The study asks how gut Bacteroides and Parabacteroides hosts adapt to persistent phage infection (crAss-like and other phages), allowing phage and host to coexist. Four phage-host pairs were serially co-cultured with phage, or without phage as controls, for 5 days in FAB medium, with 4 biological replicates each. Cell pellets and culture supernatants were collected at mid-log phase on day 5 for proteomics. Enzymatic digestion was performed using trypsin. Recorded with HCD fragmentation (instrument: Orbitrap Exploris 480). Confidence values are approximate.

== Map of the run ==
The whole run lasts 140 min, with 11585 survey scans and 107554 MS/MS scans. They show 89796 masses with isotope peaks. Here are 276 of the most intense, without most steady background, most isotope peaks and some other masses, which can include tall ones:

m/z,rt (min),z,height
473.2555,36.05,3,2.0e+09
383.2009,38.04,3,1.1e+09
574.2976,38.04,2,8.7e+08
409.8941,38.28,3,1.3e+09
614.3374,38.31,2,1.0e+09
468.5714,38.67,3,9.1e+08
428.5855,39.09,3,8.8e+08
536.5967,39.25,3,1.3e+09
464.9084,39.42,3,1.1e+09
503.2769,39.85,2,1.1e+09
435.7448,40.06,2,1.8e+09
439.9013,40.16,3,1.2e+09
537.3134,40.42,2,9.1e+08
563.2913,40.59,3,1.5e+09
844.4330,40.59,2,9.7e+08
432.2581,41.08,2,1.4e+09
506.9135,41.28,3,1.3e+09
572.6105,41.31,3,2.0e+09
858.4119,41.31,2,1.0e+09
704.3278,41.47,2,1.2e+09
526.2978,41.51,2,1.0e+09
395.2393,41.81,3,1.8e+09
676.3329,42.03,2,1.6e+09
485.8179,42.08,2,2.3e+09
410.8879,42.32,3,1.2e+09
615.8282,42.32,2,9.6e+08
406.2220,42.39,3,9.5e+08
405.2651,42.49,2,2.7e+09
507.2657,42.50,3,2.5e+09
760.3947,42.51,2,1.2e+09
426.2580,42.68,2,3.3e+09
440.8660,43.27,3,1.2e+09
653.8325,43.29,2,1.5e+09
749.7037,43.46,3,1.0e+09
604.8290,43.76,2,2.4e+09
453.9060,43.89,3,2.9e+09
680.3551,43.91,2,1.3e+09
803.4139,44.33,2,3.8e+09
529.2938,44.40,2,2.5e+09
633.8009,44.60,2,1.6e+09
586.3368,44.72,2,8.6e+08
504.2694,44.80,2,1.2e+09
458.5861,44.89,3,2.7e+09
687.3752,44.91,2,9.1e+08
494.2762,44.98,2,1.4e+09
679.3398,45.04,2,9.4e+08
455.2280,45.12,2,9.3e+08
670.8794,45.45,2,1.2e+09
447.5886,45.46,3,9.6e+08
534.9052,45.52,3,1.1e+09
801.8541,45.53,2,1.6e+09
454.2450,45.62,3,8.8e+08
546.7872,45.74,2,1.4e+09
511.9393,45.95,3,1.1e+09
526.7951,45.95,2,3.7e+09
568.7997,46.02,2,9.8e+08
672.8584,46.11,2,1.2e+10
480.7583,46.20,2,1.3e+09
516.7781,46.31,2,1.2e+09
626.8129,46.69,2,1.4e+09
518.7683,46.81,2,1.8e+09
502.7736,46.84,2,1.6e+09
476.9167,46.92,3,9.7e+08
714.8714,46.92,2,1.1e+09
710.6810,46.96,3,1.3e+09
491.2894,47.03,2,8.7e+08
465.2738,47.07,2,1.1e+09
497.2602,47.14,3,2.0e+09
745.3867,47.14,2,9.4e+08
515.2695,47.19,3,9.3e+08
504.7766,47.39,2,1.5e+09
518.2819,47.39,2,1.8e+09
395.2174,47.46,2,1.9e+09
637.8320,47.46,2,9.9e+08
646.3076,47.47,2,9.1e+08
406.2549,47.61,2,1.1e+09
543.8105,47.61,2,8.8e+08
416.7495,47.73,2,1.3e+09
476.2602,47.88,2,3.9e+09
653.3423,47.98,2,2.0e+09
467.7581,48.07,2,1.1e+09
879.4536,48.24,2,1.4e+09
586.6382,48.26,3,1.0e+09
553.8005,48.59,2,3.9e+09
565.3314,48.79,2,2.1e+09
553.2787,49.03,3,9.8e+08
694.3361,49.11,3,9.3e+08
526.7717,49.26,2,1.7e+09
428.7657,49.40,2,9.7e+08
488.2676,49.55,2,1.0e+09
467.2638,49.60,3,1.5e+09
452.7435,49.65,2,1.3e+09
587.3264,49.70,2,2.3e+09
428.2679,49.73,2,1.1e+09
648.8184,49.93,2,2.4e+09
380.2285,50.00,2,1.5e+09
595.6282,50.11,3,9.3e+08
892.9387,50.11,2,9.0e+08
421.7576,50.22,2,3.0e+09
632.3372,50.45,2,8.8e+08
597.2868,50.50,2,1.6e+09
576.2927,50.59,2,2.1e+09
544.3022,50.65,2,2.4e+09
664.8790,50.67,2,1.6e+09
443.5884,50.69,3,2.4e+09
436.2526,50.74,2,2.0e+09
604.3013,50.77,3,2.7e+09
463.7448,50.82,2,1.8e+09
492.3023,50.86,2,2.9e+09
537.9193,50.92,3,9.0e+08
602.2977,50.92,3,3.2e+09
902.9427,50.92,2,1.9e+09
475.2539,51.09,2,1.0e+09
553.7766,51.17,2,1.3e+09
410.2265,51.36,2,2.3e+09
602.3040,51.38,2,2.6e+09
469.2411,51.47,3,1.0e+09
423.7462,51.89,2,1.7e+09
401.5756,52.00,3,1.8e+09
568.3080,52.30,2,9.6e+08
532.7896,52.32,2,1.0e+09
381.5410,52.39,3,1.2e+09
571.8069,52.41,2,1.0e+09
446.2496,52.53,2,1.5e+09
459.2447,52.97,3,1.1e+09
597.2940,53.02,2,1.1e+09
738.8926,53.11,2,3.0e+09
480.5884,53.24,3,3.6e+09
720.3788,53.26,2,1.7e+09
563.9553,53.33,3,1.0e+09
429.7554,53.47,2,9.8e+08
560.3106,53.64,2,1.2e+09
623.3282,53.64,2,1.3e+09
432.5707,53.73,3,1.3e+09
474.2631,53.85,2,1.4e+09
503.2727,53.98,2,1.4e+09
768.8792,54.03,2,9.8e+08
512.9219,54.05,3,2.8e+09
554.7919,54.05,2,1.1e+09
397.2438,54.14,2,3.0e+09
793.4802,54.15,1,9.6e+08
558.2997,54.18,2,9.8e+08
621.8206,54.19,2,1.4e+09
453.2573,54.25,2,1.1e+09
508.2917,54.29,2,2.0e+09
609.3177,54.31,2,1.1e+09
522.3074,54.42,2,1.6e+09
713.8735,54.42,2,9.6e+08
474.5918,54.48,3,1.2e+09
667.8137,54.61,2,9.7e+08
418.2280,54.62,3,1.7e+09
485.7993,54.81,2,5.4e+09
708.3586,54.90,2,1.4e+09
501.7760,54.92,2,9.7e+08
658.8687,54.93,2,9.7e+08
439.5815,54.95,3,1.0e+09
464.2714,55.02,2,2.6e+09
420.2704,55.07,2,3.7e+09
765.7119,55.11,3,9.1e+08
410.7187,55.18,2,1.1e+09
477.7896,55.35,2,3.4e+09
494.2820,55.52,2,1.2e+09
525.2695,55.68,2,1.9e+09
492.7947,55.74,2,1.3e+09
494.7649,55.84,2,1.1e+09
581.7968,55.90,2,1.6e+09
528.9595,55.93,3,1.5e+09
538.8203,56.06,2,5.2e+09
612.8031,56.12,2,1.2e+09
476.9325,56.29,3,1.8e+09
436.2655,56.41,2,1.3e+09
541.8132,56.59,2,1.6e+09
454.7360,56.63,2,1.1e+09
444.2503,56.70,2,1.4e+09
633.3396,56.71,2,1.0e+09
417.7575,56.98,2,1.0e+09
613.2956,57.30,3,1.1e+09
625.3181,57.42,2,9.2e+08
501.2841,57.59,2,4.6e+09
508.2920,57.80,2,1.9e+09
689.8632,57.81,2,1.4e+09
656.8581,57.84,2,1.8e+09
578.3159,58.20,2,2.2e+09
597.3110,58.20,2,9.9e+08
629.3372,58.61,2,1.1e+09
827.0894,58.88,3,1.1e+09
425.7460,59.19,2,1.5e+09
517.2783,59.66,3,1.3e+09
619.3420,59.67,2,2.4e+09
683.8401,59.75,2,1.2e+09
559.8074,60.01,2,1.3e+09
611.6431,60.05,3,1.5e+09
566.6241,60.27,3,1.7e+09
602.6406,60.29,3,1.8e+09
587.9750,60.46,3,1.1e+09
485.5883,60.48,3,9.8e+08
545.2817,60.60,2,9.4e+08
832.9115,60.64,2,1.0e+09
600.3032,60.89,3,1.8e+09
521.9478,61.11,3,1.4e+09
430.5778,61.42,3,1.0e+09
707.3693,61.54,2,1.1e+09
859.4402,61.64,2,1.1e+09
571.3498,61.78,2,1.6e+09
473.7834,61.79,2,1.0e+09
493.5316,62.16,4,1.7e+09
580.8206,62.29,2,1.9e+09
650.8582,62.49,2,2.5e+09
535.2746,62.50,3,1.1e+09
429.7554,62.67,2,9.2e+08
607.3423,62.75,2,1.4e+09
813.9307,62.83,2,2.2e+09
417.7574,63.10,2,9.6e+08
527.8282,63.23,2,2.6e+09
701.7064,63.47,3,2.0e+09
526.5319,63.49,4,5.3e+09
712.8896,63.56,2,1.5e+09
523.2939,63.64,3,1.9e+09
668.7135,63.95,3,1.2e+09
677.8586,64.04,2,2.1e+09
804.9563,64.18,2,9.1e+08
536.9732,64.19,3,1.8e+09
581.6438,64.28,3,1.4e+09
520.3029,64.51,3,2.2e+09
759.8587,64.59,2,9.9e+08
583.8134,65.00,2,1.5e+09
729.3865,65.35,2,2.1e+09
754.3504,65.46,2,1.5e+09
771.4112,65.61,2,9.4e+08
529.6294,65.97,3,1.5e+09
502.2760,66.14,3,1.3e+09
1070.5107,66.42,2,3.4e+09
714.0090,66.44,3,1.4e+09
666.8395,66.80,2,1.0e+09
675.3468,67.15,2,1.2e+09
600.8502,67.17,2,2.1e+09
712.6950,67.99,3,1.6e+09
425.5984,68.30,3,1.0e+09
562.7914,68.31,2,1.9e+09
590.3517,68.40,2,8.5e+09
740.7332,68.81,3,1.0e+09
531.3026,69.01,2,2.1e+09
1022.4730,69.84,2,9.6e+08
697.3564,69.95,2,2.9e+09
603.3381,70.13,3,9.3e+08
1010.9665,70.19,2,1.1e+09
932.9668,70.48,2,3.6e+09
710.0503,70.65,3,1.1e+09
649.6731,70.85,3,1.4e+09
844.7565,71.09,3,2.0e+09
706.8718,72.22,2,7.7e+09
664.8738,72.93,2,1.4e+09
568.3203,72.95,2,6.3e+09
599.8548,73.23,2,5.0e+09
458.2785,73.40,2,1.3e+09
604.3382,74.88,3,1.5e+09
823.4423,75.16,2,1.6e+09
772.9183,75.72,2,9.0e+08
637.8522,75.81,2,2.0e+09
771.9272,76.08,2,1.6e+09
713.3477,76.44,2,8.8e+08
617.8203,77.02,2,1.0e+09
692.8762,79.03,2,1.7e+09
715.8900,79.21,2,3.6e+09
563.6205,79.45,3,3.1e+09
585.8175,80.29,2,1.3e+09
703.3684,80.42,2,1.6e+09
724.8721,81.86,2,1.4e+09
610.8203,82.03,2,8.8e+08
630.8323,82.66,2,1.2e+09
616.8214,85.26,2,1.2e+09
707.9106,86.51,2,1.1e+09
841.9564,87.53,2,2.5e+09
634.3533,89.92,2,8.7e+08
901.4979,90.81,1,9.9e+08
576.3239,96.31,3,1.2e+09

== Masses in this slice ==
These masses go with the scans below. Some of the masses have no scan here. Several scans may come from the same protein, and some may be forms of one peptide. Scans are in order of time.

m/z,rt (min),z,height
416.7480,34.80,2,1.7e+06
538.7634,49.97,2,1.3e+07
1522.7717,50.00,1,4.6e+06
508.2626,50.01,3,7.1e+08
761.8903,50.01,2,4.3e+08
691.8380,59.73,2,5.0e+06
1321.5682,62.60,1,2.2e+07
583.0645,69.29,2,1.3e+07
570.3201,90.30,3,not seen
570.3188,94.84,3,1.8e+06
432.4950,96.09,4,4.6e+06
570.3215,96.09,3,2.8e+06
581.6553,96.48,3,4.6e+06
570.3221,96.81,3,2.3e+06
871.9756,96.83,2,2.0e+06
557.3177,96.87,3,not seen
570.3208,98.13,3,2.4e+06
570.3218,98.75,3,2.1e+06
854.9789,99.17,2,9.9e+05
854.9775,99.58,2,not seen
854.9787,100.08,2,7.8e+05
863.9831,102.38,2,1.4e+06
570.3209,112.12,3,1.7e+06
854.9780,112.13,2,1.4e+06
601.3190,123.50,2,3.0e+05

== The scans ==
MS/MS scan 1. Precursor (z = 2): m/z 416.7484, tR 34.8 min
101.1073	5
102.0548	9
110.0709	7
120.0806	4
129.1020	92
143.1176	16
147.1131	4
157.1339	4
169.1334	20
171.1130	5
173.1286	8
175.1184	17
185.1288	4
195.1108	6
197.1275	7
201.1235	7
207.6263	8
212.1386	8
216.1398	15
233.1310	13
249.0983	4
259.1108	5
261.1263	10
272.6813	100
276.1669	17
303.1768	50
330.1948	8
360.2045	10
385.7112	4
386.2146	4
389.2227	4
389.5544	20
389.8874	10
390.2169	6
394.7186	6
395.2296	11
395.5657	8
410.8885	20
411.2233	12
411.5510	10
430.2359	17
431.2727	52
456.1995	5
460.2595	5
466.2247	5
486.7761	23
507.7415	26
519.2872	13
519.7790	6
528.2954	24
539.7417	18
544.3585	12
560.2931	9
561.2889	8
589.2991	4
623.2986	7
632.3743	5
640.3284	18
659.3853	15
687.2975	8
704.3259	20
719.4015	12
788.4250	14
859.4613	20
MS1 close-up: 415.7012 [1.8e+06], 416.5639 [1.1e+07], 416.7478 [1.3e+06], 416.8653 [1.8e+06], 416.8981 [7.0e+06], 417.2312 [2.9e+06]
Fragment ions: immonium K (101.1073), a2 (173.1286), y1 (175.1184), b2 (201.1235), y2 (276.1669), y6++ (360.2045), y4 (519.2872), y5 (632.3743), y6 (719.4015)
Putative IDs:
1. ISIKDTR: more likely than not, 80%
Protein: Phosphoenolpyruvate carboxykinase (ATP) (pckA, A0A6N2V4I3, Bacteroides intestinalis), if the peptide is right
Further peaks fit a co-eluting peptide: KM[+15.9949]LAEDLKQR, 3+, precursor 416.56. Ions: y2 (303.1768), b3 (389.2227), y3 (431.2727), b4 (460.2595), y4 (544.3585), b5 (589.2991), y5 (659.3853), b6 (704.3259), y6 (788.4250), y7 (859.4613)

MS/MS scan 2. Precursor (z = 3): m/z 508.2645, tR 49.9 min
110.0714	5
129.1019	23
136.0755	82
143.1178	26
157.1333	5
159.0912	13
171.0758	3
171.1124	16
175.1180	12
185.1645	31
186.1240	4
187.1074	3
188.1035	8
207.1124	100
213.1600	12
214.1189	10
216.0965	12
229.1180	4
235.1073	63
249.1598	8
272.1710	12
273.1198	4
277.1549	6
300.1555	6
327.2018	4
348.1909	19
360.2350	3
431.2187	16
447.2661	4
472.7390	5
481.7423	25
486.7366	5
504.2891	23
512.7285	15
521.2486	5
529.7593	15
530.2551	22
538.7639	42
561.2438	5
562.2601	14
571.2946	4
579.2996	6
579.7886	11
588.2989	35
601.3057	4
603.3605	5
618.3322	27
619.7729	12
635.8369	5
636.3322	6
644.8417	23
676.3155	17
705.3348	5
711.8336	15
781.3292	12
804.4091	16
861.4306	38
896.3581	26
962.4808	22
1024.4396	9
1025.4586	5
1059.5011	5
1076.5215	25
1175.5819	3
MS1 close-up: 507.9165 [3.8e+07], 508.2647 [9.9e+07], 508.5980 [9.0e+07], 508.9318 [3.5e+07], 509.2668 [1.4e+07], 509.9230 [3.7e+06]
Fragment ions: immonium Y (136.0755), immonium W (159.0912), y1 (175.1180), LV-CO internal (185.1645), GK internal (186.1240), NT-CO internal (188.1035), a2 (207.1124), LV internal (213.1600), VN internal (214.1189), NT internal (216.0965), b2 (235.1073), YL-CO internal (249.1598), NTG internal (273.1198), YL internal (277.1549), LVN internal (327.2018), b3 (348.1909), y3 (360.2350), y8++ (431.2187), y9-H2O++ (472.7390), y9++ (481.7423), y5 (504.2891), y10-H2O++ (529.7593), y10-NH3++ (530.2551), y10++ (538.7639), y11-NH3++ (579.7886), y11++ (588.2989), y6-NH3 (601.3057), y6 (618.3322), y12-H2O++ (635.8369), y12-NH3++ (636.3322), y12++ (644.8417), y7 (804.4091), y8 (861.4306), y9 (962.4808), b10 (1076.5215), y11 (1175.5819)
Putative IDs:
1. AYLVNTGWNGSGKR: almost certain, 99%
Protein: Phosphoenolpyruvate carboxykinase (ATP) (pckA, A0A6N2V4I3, Bacteroides intestinalis)

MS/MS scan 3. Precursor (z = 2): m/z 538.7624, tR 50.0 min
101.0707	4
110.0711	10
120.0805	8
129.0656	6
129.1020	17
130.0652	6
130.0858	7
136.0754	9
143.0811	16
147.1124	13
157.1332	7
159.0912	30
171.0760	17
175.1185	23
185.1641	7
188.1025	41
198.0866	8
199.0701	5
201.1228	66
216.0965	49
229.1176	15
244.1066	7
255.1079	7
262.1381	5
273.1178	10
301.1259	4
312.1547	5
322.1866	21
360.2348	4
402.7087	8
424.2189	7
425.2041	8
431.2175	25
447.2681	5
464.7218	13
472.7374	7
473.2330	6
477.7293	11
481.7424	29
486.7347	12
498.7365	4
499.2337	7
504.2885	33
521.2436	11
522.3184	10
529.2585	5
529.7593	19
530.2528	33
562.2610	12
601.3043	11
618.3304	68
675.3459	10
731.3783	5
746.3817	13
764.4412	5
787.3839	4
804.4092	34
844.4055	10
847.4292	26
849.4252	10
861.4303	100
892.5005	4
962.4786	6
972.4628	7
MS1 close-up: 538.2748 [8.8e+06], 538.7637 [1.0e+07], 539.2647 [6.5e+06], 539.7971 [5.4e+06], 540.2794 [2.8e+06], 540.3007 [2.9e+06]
Compared with scan 2, this peptide measures about 446.26 Da lighter. Recurring here: that scan's y3, y5, y6, y7, y8, y8++, y9 and y9++.
Fragment ions: immonium W (159.0912), y1 (175.1185), a2 (188.1025), b2-H2O (198.0866), b2-NH3 (199.0701), b2 (216.0965), GW internal (244.1066), b3-H2O (255.1079), b3 (273.1178), y3 (360.2348), y7++ (402.7087), y8++ (431.2175), y4 (447.2681), y9-H2O++ (472.7374), y9-NH3++ (473.2330), y9++ (481.7424), y5 (504.2885), precursor-H2O++ (529.7593), precursor-NH3++ (530.2528), y6-NH3 (601.3043), y6 (618.3304), y7-NH3 (787.3839), y7 (804.4092), y8-NH3 (844.4055), y8 (861.4303), y9 (962.4786)
Putative IDs:
1. NTGWNGSGKR: almost certain, 99%
Protein: Phosphoenolpyruvate carboxykinase (ATP) (pckA, A0A6N2V4I3, Bacteroides intestinalis)

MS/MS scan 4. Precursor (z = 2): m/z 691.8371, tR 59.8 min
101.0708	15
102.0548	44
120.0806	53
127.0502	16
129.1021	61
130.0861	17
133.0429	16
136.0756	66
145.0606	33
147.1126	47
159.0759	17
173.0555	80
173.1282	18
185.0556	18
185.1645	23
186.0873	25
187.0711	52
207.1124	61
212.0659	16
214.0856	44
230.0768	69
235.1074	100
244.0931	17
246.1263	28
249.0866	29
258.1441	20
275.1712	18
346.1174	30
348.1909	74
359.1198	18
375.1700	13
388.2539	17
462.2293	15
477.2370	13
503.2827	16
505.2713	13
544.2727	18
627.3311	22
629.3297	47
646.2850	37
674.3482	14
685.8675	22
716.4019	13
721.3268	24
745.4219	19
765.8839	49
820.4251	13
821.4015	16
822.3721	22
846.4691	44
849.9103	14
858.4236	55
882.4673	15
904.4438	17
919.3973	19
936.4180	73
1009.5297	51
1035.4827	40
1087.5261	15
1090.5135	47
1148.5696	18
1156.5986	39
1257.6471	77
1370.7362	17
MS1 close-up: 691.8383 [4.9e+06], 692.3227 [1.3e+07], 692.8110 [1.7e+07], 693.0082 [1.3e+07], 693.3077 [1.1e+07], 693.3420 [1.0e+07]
Relative to scan 2, this peptide measures about 140.11 Da lighter. Shared peaks include scan 2's b2 and b3. Moved by the same mass: scan 2's y8 to 721.3268 (y7 here), y9 to 822.3721 (y8 here).
Fragment ions: y1-H2O (129.1021), y1-NH3 (130.0861), immonium Y (136.0756), y1 (147.1126), a2 (207.1124), b2 (235.1074), b3 (348.1909), y5 (462.2293), b5-NH3 (544.2727), y7 (721.3268), y8 (822.3721), y9-NH3 (919.3973), y9 (936.4180), b9 (1035.4827), y11 (1148.5696)
Putative IDs:
1. AYLVNTGW[+15.9949]NGSGK: more likely than not, 70%
Protein: Phosphoenolpyruvate carboxykinase (ATP) (pckA, A0A6N2V4I3, Bacteroides intestinalis), if the peptide is right

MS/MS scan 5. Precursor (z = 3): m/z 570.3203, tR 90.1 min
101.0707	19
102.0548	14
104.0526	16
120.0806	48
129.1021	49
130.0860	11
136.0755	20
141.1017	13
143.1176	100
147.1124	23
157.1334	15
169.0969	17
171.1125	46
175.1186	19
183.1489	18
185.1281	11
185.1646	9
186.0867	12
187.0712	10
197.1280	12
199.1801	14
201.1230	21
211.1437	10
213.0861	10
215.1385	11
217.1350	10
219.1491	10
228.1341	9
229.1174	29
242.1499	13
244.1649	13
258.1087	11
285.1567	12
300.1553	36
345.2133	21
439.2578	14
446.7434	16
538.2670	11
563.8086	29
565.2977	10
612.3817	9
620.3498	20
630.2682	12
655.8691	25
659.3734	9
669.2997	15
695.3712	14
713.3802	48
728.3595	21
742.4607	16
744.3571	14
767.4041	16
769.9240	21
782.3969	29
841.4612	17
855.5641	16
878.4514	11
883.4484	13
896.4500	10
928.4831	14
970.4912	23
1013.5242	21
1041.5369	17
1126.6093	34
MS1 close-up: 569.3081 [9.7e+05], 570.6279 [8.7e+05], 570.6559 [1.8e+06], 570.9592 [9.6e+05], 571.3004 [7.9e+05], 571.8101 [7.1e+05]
Fragment ions: y1-H2O (129.1021), y1-NH3 (130.0860), a2 (143.1176), y1 (147.1124), b2 (171.1125), IDA internal (300.1553), y3 (345.2133), y11++ (563.8086), y12++ (620.3498), y13++ (655.8691), y6 (659.3734), y14++ (713.3802), y15++ (769.9240), y10 (1013.5242), y11 (1126.6093)
Putative IDs:
1. GIIDAILD[-18.0106]GSIDKAPTK: about even, 50%
2. GIIDAILDGS[-18.0106]IDKAPTK: less likely, 35%
Protein: Phosphoenolpyruvate carboxykinase (ATP) (pckA, A0A6N2V4I3, Bacteroides intestinalis)

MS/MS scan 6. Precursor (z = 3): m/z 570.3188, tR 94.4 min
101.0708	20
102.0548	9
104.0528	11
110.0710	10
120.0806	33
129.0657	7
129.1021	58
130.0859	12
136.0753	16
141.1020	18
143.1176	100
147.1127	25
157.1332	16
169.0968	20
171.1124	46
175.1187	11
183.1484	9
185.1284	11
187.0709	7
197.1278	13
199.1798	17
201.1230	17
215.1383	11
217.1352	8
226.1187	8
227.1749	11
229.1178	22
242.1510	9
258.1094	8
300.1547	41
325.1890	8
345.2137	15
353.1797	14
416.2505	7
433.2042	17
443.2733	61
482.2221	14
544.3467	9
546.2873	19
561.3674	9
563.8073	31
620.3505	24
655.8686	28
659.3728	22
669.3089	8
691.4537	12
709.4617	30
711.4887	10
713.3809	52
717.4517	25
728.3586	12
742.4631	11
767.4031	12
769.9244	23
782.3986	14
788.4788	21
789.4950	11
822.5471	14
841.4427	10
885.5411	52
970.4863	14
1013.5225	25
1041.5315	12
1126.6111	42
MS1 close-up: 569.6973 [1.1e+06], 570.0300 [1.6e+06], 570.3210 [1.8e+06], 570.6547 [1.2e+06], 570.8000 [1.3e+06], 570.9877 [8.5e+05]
Fragment ions: y1-H2O (129.1021), y1-NH3 (130.0859), a2 (143.1176), y1 (147.1127), b2 (171.1124), IDA internal (300.1547), y3 (345.2137), y4 (416.2505), y5 (544.3467), y11++ (563.8073), y12++ (620.3505), y13++ (655.8686), y6 (659.3728), y14++ (713.3809), y15++ (769.9244), y10 (1013.5225), y11 (1126.6111)
Putative IDs:
1. GIIDAILD[-18.0106]GSIDKAPTK: about even, 50%
2. GIIDAILDGS[-18.0106]IDKAPTK: less likely, 35%
Protein: Phosphoenolpyruvate carboxykinase (ATP) (pckA, A0A6N2V4I3, Bacteroides intestinalis)

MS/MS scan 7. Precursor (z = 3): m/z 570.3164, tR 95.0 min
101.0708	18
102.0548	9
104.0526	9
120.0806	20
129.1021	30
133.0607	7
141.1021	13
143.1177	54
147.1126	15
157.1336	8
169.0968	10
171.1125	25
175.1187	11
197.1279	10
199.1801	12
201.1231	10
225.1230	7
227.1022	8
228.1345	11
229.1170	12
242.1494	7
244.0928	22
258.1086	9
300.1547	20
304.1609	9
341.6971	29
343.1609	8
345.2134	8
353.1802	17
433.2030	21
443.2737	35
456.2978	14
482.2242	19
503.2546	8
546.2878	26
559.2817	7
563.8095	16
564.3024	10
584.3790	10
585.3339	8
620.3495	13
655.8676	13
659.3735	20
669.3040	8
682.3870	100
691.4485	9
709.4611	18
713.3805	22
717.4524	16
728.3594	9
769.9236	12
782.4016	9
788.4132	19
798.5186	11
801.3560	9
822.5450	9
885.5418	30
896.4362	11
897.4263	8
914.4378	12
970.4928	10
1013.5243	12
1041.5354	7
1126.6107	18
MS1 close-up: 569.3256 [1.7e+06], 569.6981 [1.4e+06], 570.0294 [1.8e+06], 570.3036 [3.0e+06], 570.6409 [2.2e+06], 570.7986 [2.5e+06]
Fragment ions: y1-H2O (129.1021), a2 (143.1177), y1 (147.1126), b2 (171.1125), IDA internal (300.1547), y3 (345.2134), y11++ (563.8095), y12++ (620.3495), y13++ (655.8676), y6 (659.3735), y14++ (713.3805), y15++ (769.9236), y10 (1013.5243), y11 (1126.6107)
Putative IDs:
1. GIIDAILD[-18.0106]GSIDKAPTK: about even, 50%
2. GIIDAILDGS[-18.0106]IDKAPTK: less likely, 35%
Protein: Phosphoenolpyruvate carboxykinase (ATP) (pckA, A0A6N2V4I3, Bacteroides intestinalis)

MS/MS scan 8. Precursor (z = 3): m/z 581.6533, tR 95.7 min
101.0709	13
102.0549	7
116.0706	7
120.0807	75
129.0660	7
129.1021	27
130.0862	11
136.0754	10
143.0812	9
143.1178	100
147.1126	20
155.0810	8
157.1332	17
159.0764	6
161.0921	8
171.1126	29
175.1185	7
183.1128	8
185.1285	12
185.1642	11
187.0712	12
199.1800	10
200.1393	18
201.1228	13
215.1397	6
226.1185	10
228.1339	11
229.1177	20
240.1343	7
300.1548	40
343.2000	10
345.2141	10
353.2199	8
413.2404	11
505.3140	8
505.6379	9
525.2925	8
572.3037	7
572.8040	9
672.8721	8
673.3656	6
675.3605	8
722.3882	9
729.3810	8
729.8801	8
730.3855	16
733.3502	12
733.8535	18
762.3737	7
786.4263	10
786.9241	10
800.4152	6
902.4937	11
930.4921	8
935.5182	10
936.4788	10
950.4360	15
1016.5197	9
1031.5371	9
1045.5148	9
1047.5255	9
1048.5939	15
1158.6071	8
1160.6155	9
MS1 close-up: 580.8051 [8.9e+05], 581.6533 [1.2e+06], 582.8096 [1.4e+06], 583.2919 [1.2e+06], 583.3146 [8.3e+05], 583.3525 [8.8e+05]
Fragment ions: y2-NH3++ (116.0706), y1-H2O (129.1021), y1-NH3 (130.0862), a2 (143.1178), y1 (147.1126), b2 (171.1126), IDA internal (300.1548), y3-H2O (343.2000), IIDA internal (413.2404), y13++ (672.8721), y6 (675.3605), y14++ (730.3855), y15++ (786.9241), y10 (1047.5255), y11 (1160.6155)
Putative IDs:
1. GIIDAILDGSIDKAP[+15.9949]TK: less likely, 30%
Protein: Phosphoenolpyruvate carboxykinase (ATP) (pckA, A0A6N2V4I3, Bacteroides intestinalis), if the peptide is right

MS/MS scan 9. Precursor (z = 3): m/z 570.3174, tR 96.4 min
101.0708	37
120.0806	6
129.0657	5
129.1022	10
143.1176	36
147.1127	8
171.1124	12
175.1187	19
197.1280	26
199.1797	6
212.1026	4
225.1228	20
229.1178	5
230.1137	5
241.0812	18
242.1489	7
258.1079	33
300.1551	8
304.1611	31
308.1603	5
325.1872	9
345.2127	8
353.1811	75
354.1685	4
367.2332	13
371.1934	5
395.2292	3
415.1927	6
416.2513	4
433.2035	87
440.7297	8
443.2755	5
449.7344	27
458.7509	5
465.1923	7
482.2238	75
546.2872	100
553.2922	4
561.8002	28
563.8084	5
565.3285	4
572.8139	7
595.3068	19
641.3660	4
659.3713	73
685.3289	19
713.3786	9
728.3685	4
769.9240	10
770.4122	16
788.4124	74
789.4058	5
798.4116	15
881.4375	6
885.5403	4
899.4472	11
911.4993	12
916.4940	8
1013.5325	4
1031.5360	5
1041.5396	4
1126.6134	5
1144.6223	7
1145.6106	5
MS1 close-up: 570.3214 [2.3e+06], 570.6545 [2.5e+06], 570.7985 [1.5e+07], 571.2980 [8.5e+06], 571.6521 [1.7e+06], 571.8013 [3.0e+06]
Fragment ions: y1-H2O (129.1022), a2 (143.1176), y1 (147.1127), b2 (171.1124), y3 (345.2127), y4 (416.2513), y11-H2O++ (563.8084), b6 (565.3285), y11++ (572.8139), y6-H2O (641.3660), y6 (659.3713), y14++ (713.3786), y15++ (769.9240), y10-H2O (1013.5325), y10 (1031.5360), y11-H2O (1126.6134), y11 (1144.6223)
Putative IDs:
1. GIID[-18.0106]AILDGSIDKAPTK: highly likely, 85%
Protein: Phosphoenolpyruvate carboxykinase (ATP) (pckA, A0A6N2V4I3, Bacteroides intestinalis)

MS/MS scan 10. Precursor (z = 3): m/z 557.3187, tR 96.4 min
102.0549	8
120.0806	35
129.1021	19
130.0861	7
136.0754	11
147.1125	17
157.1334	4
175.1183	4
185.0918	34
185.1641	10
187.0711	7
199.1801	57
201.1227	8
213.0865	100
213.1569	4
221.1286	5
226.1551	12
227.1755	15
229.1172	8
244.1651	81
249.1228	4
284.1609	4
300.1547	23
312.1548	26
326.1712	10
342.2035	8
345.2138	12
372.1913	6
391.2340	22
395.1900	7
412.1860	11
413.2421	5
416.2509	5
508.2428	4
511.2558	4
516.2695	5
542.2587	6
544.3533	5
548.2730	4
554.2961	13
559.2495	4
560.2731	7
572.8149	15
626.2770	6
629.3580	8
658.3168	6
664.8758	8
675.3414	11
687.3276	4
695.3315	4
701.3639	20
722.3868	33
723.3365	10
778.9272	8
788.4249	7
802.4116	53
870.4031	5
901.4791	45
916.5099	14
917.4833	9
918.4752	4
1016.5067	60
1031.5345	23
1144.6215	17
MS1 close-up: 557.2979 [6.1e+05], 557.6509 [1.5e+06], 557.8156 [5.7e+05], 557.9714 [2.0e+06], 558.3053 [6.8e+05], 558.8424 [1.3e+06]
Compared with scan 9, the neutral mass is about 39.00 Da lighter. The peaks in common include that scan's y1, y3, y4, y10, y11 and y11++.
Fragment ions: y1-H2O (129.1021), y1-NH3 (130.0861), y1 (147.1125), a2 (199.1801), b2 (227.1755), IDA internal (300.1547), b3 (342.2035), y3 (345.2138), b4 (413.2421), y4 (416.2509), y10++ (516.2695), y5 (544.3533), y11++ (572.8149), y12++ (629.3580), y13++ (664.8758), y14++ (722.3868), y15++ (778.9272), y9 (916.5099), y10 (1031.5345), y11 (1144.6215)
Putative IDs:
1. IIDAILDGSIDKAPTK: highly likely, 90%
2. IIDAILDGSIDKATPK: less likely, 5%
Protein: Phosphoenolpyruvate carboxykinase (ATP) (pckA, A0A6N2V4I3, Bacteroides intestinalis)

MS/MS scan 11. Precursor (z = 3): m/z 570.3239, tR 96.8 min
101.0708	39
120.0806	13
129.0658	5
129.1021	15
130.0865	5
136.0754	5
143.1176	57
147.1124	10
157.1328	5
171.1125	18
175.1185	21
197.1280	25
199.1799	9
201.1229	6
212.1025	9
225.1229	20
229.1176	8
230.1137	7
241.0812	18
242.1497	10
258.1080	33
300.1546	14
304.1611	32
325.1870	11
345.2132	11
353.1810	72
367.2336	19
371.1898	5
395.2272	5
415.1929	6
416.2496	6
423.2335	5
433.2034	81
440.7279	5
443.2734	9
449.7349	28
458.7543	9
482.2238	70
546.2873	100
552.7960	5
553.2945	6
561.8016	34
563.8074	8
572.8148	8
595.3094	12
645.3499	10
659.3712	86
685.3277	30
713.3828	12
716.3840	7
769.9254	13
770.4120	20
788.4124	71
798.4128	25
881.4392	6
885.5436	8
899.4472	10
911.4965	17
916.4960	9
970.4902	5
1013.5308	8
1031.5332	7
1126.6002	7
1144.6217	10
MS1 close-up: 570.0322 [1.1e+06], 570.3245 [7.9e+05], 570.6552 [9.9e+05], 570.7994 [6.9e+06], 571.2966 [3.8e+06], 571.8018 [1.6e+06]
Same precursor as scan 9 and at about the same time. The peaks in common include scan 9's y3, y4, y6, y10, y11, y11++, y14++ and y15++.
Fragment ions: y1-H2O (129.1021), y1-NH3 (130.0865), a2 (143.1176), y1 (147.1124), b2 (171.1125), y3 (345.2132), IID[-18.0106]A internal (395.2272), y4 (416.2496), y9++ (458.7543), y11-H2O++ (563.8074), y11++ (572.8148), y6 (659.3712), y14++ (713.3828), y15++ (769.9254), y10-H2O (1013.5308), y10 (1031.5332), y11-H2O (1126.6002), y11 (1144.6217)
Putative IDs:
1. GIID[-18.0106]AILDGSIDKAPTK: more likely than not, 80%
Protein: Phosphoenolpyruvate carboxykinase (ATP) (pckA, A0A6N2V4I3, Bacteroides intestinalis), if the peptide is right

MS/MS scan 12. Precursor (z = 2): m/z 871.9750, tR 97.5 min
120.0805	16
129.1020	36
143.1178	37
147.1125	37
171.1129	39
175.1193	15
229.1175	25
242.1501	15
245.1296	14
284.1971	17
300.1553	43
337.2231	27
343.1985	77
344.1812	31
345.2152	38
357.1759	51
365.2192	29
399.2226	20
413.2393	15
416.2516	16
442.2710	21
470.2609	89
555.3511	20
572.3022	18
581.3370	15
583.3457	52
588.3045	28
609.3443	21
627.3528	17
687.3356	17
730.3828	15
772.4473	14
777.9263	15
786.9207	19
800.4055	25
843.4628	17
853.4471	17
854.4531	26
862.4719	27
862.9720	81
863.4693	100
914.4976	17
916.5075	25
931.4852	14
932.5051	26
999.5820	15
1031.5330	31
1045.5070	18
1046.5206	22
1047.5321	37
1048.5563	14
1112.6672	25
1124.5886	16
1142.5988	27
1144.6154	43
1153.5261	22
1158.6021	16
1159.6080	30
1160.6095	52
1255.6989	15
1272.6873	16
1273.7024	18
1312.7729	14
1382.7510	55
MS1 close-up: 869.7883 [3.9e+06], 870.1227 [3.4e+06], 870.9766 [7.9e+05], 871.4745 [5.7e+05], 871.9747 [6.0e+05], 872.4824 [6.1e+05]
Fragment ions: no ion series assigned
Putative IDs: unidentified

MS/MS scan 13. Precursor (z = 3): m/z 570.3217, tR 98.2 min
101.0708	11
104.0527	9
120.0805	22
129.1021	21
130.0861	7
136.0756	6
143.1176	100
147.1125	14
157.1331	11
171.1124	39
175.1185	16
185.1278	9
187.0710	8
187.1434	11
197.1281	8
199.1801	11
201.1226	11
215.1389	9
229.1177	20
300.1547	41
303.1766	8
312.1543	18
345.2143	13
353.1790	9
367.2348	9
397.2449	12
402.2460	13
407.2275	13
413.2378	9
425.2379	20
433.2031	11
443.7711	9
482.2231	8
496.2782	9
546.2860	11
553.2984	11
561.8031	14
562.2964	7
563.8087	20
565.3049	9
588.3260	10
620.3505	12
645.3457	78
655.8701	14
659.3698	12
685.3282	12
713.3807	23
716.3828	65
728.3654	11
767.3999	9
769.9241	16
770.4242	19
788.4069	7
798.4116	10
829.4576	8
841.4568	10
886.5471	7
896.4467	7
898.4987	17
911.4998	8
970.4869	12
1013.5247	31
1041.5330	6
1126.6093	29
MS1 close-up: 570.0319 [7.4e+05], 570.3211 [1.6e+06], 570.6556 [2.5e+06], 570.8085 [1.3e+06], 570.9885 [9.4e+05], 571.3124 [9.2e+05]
Same precursor as scan 9, but 2 min later. A modification may sit on another residue here, which would move the fragments between the two sites. Shared peaks include that scan's b2, y1, y3, y6, y14++ and y15++.
Fragment ions: y1-H2O (129.1021), y1-NH3 (130.0861), a2 (143.1176), y1 (147.1125), b2 (171.1124), IDA internal (300.1547), y3 (345.2143), IIDA internal (413.2378), y11++ (563.8087), y12++ (620.3505), y13++ (655.8701), y6 (659.3698), y14++ (713.3807), y15++ (769.9241), y15++ isotope (770.4242), y9 (898.4987), y10 (1013.5247), y11 (1126.6093)
Putative IDs:
1. GIIDAILDGS[-18.0106]IDKAPTK: more likely than not, 75%
2. GIIDAILD[-18.0106]GSIDKAPTK: less likely, 10%
Protein: Phosphoenolpyruvate carboxykinase (ATP) (pckA, A0A6N2V4I3, Bacteroides intestinalis)

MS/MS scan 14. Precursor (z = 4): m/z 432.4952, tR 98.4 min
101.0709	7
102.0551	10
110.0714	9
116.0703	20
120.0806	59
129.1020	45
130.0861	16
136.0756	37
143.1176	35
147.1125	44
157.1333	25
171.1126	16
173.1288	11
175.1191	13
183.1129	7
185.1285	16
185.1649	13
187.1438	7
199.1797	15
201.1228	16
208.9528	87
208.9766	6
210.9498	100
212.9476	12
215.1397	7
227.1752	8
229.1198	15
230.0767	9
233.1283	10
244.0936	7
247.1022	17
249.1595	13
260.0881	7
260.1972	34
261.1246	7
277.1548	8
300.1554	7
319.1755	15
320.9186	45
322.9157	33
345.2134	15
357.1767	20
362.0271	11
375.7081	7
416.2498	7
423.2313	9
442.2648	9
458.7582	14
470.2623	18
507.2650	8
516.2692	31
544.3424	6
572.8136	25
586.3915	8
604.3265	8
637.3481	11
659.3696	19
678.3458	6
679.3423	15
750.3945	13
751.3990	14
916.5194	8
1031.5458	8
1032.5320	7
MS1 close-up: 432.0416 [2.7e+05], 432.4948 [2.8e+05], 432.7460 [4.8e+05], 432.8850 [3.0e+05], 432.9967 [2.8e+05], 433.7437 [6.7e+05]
Compared with scan 9, the neutral mass is about 18.02 Da heavier. Shared peaks include scan 9's b2, y1, y3, y4, y6, y10 and y11++.
Fragment ions: y2-NH3++ (116.0703), y1-H2O (129.1020), y1-NH3 (130.0861), a2 (143.1176), y1 (147.1125), b2 (171.1126), DGS internal (260.0881), IDA internal (300.1554), y3 (345.2134), y4 (416.2498), a5 (442.2648), y9++ (458.7582), b5 (470.2623), y10-H2O++ (507.2650), y10++ (516.2692), y5 (544.3424), y11++ (572.8136), y6 (659.3696), y9 (916.5194), y10 (1031.5458)
Putative IDs:
1. GIIDAILDGSIDKAPTK: almost certain, 99%
Protein: Phosphoenolpyruvate carboxykinase (ATP) (pckA, A0A6N2V4I3, Bacteroides intestinalis)

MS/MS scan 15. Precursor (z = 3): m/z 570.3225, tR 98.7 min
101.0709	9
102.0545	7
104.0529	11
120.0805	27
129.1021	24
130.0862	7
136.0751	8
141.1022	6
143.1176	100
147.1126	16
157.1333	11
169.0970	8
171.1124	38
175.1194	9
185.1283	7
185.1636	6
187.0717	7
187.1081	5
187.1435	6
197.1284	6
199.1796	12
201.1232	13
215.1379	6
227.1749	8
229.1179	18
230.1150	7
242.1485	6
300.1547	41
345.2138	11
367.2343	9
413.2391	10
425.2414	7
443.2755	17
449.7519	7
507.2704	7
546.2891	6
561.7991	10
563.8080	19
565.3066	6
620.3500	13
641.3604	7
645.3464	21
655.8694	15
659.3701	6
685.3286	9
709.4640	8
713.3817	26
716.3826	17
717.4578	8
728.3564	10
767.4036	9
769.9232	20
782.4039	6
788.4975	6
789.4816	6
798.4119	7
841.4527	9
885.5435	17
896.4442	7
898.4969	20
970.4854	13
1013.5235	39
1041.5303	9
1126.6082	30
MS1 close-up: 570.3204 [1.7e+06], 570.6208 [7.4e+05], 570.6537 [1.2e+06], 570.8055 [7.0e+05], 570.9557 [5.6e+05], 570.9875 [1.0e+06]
Same precursor as scan 9, but 2 min later. A modification may sit on another residue here, which would move the fragments between the two sites. Shared peaks include scan 9's b2, y1, y3, y6, y14++ and y15++.
Fragment ions: y1-H2O (129.1021), y1-NH3 (130.0862), AP-CO internal (141.1022), a2 (143.1176), y1 (147.1126), AI-CO internal (157.1333), AP internal (169.0970), b2 (171.1124), AI internal (185.1283), DA internal (187.0717), II-CO internal (199.1796), ID-CO internal (201.1232), II internal (227.1749), ID internal (229.1179), IDA internal (300.1547), y3 (345.2138), IIDA internal (413.2391), y9++ (449.7519), y10++ (507.2704), y11++ (563.8080), y12++ (620.3500), y6-H2O (641.3604), y13++ (655.8694), y6 (659.3701), y14++ (713.3817), y15++ (769.9232), y9 (898.4969), y10 (1013.5235), y11 (1126.6082)
Putative IDs:
1. GIIDAILDGS[-18.0106]IDKAPTK: more likely than not, 70%
2. GIIDAILDGSID[-18.0106]KAPTK: less likely, 15%
Protein: Phosphoenolpyruvate carboxykinase (ATP) (pckA, A0A6N2V4I3, Bacteroides intestinalis)

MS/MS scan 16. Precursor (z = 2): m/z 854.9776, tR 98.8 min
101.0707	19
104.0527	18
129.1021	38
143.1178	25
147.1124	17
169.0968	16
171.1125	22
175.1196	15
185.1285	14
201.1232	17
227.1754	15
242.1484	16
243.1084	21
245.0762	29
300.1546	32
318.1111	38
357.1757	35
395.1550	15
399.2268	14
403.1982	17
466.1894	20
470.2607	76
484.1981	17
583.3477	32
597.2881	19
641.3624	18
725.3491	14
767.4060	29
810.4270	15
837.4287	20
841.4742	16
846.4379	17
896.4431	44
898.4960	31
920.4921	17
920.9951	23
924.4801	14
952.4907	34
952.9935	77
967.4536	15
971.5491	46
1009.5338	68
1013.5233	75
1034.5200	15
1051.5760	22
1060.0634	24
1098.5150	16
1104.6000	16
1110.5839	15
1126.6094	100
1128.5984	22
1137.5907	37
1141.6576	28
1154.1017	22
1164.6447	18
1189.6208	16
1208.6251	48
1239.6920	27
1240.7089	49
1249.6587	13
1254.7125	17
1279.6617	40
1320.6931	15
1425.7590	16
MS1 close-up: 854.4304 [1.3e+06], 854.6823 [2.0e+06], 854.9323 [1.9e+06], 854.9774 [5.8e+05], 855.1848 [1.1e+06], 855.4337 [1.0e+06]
Fragment ions: y1-H2O (129.1021), a2 (143.1178), y1 (147.1124), b2 (171.1125), IDA internal (300.1546), b4 (399.2268), b5 (470.2607), b6 (583.3477), y6 (641.3624), y8 (841.4742), y9 (898.4960), y10 (1013.5233), y11 (1126.6094), y12 (1239.6920), y14 (1425.7590)
Putative IDs:
1. GIIDAILDGSID[-18.0106]KAPTK: less likely, 30%
2. GIIDAILDGSIDKAPT[-18.0106]K: less likely, 30%
Protein: Phosphoenolpyruvate carboxykinase (ATP) (pckA, A0A6N2V4I3, Bacteroides intestinalis), if the peptide is right

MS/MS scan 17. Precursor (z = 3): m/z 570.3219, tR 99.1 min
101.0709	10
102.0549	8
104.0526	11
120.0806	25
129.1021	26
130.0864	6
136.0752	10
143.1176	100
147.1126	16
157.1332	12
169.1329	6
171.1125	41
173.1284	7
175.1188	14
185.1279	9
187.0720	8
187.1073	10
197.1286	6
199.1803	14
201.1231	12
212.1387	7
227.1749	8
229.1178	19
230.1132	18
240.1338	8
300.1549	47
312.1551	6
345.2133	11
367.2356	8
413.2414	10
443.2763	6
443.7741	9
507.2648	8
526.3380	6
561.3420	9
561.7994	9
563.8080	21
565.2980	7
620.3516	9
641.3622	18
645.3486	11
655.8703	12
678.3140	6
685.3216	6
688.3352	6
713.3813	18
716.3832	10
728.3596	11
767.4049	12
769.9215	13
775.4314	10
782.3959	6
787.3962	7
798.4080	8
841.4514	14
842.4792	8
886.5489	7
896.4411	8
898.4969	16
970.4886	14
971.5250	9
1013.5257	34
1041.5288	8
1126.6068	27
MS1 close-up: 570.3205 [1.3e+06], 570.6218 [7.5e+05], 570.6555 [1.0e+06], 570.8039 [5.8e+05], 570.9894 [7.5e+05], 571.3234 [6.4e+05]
Fragment ions: y1-H2O (129.1021), y1-NH3 (130.0864), a2 (143.1176), y1 (147.1126), AI-CO internal (157.1332), b2 (171.1125), SI-CO internal (173.1284), AI internal (185.1279), DA internal (187.0720), II-CO internal (199.1803), SI internal (201.1231), II internal (227.1749), ID internal (229.1178), IDA internal (300.1549), y3 (345.2133), IIDA internal (413.2414), y10++ (507.2648), y5-H2O (526.3380), y11++ (563.8080), y12++ (620.3516), y6 (641.3622), y13++ (655.8703), y14++ (713.3813), y15++ (769.9215), y9 (898.4969), y10 (1013.5257), y11 (1126.6068)
Putative IDs:
1. GIIDAILDGSID[-18.0106]KAPTK: about even, 40%
2. GIIDAILDGSIDKAPT[-18.0106]K: about even, 40%
Protein: Phosphoenolpyruvate carboxykinase (ATP) (pckA, A0A6N2V4I3, Bacteroides intestinalis), if the peptide is right

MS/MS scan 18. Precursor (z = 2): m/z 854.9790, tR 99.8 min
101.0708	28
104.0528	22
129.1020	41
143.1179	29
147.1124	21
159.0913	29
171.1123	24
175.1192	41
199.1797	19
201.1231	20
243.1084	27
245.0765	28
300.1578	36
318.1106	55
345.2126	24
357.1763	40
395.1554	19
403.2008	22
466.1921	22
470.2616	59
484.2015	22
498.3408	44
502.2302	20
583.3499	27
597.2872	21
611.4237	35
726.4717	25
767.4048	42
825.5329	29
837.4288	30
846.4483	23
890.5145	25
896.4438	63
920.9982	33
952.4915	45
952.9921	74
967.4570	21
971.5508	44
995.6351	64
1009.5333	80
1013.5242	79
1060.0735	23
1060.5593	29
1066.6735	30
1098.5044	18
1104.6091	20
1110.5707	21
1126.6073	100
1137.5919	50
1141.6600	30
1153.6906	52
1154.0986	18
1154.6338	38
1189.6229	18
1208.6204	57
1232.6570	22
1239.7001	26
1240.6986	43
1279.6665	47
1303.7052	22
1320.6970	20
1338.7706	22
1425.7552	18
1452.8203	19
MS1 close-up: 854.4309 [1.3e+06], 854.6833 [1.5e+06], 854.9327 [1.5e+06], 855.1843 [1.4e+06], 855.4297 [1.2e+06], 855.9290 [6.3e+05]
Fragment ions: y1-H2O (129.1020), a2 (143.1179), y1 (147.1124), b2 (171.1123), y3 (345.2126), b5 (470.2616), b6 (583.3499), y10 (1013.5242), y11 (1126.6073), y12 (1239.7001), y14 (1425.7552)
Putative IDs:
1. GIIDAILD[-18.0106]GSIDKAPTK: less likely, 15%
2. GIIDAILDGSID[-18.0106]KAPTK: less likely, 15%
3. GIIDAILDGS[-18.0106]IDKAPTK: less likely, 10%
Protein: Phosphoenolpyruvate carboxykinase (ATP) (pckA, A0A6N2V4I3, Bacteroides intestinalis), if the peptide is right

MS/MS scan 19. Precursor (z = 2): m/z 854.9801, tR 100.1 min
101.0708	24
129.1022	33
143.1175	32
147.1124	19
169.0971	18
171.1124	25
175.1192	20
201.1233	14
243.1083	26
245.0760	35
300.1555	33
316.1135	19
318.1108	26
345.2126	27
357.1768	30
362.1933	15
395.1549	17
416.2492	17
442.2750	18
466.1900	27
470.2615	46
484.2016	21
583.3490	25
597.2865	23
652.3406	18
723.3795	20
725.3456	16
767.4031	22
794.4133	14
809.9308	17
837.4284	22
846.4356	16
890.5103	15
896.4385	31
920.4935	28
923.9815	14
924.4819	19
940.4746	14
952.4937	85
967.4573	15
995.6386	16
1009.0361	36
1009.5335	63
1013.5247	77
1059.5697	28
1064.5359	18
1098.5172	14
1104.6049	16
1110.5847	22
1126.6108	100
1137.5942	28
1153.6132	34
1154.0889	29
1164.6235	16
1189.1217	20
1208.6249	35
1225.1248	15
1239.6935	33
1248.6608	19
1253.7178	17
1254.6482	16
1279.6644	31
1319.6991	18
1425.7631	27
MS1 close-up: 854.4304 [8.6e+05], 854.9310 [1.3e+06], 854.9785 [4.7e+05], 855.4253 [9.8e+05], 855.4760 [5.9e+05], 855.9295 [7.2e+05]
Fragment ions: y1-H2O (129.1022), a2 (143.1175), y1 (147.1124), b2 (171.1124), IDA internal (300.1555), y3 (345.2126), y4 (416.2492), b5 (470.2615), b6 (583.3490), y10 (1013.5247), y11 (1126.6108), y12 (1239.6935), y14 (1425.7631)
Putative IDs:
1. GIIDAILDGSID[-18.0106]KAPTK: less likely, 30%
2. GIIDAILD[-18.0106]GSIDKAPTK: less likely, 30%
3. GIIDAILDGS[-18.0106]IDKAPTK: less likely, 20%
Protein: Phosphoenolpyruvate carboxykinase (ATP) (pckA, A0A6N2V4I3, Bacteroides intestinalis), if the peptide is right

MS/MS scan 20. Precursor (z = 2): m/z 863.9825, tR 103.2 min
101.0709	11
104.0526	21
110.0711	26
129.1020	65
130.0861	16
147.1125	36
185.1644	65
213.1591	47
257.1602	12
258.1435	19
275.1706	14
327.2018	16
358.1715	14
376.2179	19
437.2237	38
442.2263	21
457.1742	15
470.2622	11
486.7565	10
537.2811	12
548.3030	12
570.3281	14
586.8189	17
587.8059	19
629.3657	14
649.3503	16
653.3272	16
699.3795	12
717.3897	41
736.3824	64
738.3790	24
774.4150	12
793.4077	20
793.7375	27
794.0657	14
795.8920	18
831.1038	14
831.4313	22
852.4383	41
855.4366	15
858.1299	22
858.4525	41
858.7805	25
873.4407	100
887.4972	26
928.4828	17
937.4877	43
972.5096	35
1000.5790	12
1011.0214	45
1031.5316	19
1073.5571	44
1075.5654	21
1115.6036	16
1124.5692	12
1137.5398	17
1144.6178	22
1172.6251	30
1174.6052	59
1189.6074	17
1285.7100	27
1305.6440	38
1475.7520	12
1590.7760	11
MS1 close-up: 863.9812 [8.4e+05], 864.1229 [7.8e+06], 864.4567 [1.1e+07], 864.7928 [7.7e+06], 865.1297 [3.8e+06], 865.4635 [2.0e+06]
The same neutral mass as scan 14, at another charge, but 5 min later. Shared peaks include that scan's b5, y1 and y10.
Fragment ions: y1-H2O (129.1020), y1-NH3 (130.0861), y1 (147.1125), y3-H2O (327.2018), b5 (470.2622), y12++ (629.3657), b10-H2O (937.4877), y10 (1031.5316), y11 (1144.6178)
Putative IDs:
1. GIIDAILDGSIDKAPTK: highly likely, 90%
Protein: Phosphoenolpyruvate carboxykinase (ATP) (pckA, A0A6N2V4I3, Bacteroides intestinalis)

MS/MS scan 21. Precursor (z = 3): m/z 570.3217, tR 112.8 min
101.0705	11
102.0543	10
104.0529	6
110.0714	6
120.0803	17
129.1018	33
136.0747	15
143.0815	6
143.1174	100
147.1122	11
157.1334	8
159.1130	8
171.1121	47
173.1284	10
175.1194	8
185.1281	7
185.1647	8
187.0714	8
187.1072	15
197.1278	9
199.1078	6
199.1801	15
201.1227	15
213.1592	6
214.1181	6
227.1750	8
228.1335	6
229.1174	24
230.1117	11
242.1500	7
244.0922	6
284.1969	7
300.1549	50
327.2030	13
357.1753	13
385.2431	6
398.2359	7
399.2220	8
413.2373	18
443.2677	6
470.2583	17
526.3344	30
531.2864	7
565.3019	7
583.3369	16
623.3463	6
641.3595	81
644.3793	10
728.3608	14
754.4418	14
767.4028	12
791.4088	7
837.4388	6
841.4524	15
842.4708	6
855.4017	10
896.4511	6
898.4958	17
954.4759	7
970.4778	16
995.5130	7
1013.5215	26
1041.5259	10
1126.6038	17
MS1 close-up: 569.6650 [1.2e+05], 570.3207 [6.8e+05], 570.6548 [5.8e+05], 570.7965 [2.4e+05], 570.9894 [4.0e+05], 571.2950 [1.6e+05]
Relative to scan 20, the neutral mass is about 18.01 Da lighter. Shared peaks include that scan's b5 and y1. Moved by the same mass: that scan's y10 to 1013.5215, y11 to 1126.6038.
Fragment ions: y1-H2O (129.1018), a2 (143.1174), y1 (147.1122), AI-CO internal (157.1334), b2 (171.1121), SI-CO internal (173.1284), AI internal (185.1281), DA internal (187.0714), II-CO internal (199.1801), SI internal (201.1227), II internal (227.1750), ID internal (229.1174), b3 (284.1969), IDA internal (300.1549), y3 (327.2030), y4 (398.2359), b4 (399.2220), IIDA internal (413.2373), b5 (470.2583), y5 (526.3344), b6 (583.3369), y6-H2O (623.3463), y6 (641.3595), y7 (754.4418), y9 (898.4958), y10-H2O (995.5130), y10 (1013.5215), y11 (1126.6038)
Putative IDs:
1. GIIDAILDGSIDKAPT[-18.0106]K: highly likely, 85%
Protein: Phosphoenolpyruvate carboxykinase (ATP) (pckA, A0A6N2V4I3, Bacteroides intestinalis)

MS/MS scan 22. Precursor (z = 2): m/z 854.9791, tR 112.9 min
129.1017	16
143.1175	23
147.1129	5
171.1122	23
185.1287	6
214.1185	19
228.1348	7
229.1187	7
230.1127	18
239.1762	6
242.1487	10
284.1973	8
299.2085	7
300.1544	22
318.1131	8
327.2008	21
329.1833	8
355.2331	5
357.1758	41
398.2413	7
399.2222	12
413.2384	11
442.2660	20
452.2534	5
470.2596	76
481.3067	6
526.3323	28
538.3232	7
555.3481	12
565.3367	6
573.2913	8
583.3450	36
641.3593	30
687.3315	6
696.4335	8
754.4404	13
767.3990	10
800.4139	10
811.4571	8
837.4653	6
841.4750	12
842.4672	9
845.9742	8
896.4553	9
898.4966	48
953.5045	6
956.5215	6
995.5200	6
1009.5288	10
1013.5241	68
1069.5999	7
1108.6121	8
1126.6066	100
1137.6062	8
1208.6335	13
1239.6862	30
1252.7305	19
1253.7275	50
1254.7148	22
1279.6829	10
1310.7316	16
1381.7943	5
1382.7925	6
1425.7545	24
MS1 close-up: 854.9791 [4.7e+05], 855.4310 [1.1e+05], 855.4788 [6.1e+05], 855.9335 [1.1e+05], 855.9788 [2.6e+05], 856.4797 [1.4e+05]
Same neutral mass as scan 21, at another charge and at about the same time. Recurring here: scan 21's y3, y4, y5, y6, y7, y9, y10 and y11.
Fragment ions: y1-H2O (129.1017), a2 (143.1175), y1 (147.1129), b2 (171.1122), AI internal (185.1287), ID internal (229.1187), b3 (284.1973), IDA internal (300.1544), y3 (327.2008), y4 (398.2413), b4 (399.2222), IIDA internal (413.2384), a5 (442.2660), b5-H2O (452.2534), b5 (470.2596), y5 (526.3323), a6 (555.3481), b6-H2O (565.3367), b6 (583.3450), y6 (641.3593), b7 (696.4335), y7 (754.4404), b8 (811.4571), y8 (841.4750), precursor-H2O++ (845.9742), y9 (898.4966), y10-H2O (995.5200), y10 (1013.5241), y11-H2O (1108.6121), y11 (1126.6066), y12 (1239.6862), y13 (1310.7316), y14 (1425.7545)
Putative IDs:
1. GIIDAILDGSIDKAPT[-18.0106]K: highly likely, 85%
Protein: Phosphoenolpyruvate carboxykinase (ATP) (pckA, A0A6N2V4I3, Bacteroides intestinalis)

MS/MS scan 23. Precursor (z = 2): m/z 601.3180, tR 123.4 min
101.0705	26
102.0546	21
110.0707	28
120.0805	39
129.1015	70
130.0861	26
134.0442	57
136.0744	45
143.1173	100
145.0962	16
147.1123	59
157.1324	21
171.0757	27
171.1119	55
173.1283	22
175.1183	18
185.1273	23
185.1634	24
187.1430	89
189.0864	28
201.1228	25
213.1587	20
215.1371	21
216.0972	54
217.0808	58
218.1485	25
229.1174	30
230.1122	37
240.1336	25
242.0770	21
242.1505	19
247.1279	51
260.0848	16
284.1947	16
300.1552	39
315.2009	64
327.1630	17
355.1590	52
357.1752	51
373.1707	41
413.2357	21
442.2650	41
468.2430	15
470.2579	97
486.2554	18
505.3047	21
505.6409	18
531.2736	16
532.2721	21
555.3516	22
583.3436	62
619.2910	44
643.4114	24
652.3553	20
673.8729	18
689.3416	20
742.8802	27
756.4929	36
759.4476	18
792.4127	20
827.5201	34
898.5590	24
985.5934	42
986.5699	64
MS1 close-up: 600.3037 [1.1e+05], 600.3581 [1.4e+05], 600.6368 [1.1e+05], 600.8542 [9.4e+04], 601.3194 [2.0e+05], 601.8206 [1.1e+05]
Against scan 14, this peptide measures about 525.33 Da lighter. Shared peaks include that scan's b2 and b5. Shifted by that mass: scan 14's y6 to 134.0442 (y1 here).
Fragment ions: y1 (134.0442), a2 (143.1173), b2 (171.1119), y2-H2O (229.1174), DGS-H2O internal (242.0770), y2 (247.1279), DGS internal (260.0848), b3 (284.1947), IDA internal (300.1552), y4-H2O (373.1707), IIDA internal (413.2357), a5 (442.2650), b5 (470.2579), a6 (555.3516), b6 (583.3436), y6 (619.2910)
Putative IDs:
1. GIIDAILDGSID: almost certain, 99%
Protein: Phosphoenolpyruvate carboxykinase (ATP) (pckA, A0A6N2V4I3, Bacteroides intestinalis)

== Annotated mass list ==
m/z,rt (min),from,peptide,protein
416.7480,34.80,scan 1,ISIKDTR (uncertain),"pckA, if the peptide is right"
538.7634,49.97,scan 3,NTGWNGSGKR,pckA
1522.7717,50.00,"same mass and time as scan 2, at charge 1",AYLVNTGWNGSGKR,pckA
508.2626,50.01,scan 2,AYLVNTGWNGSGKR,pckA
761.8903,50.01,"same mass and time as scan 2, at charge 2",AYLVNTGWNGSGKR,pckA
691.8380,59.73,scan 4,AYLVNTGW[+15.9949]NGSGK (uncertain),"pckA, if the peptide is right"
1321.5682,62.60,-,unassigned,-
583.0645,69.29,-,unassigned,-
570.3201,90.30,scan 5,GIIDAILD[-18.0106]GSIDKAPTK (site uncertain),pckA
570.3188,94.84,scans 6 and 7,GIIDAILD[-18.0106]GSIDKAPTK (site uncertain),pckA
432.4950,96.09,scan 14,GIIDAILDGSIDKAPTK,pckA
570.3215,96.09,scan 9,GIID[-18.0106]AILDGSIDKAPTK,pckA
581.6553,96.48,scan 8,GIIDAILDGSIDKAP[+15.9949]TK (only a guess),"pckA, if the peptide is right"
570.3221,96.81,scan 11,GIID[-18.0106]AILDGSIDKAPTK (uncertain),"pckA, if the peptide is right"
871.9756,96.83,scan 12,unassigned,-
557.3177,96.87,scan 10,IIDAILDGSIDKAPTK,pckA
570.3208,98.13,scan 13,GIIDAILDGS[-18.0106]IDKAPTK (site uncertain),pckA
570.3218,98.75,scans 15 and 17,GIIDAILDGS[-18.0106]IDKAPTK (site uncertain),pckA
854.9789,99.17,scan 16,GIIDAILDGSID[-18.0106]KAPTK (only a guess),"pckA, if the peptide is right"
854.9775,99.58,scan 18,GIIDAILD[-18.0106]GSIDKAPTK (only a guess),"pckA, if the peptide is right"
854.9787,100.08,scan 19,GIIDAILDGSID[-18.0106]KAPTK (only a guess),"pckA, if the peptide is right"
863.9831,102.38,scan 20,GIIDAILDGSIDKAPTK,pckA
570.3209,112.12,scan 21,GIIDAILDGSIDKAPT[-18.0106]K,pckA
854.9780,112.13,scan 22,GIIDAILDGSIDKAPT[-18.0106]K,pckA
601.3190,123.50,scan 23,GIIDAILDGSID,pckA

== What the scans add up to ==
- Scans 2, 3, 5, 6, 7, 9, 10, 13, 14, 15, 20, 21, 22 and 23: 5 peptides of Phosphoenolpyruvate carboxykinase (ATP) (pckA, A0A6N2V4I3, Bacteroides intestinalis). These scans cover residues 431-444 and 452-468 of its 535 residues. Scans 1, 4, 8, 11, 16, 17, 18 and 19 may belong here too.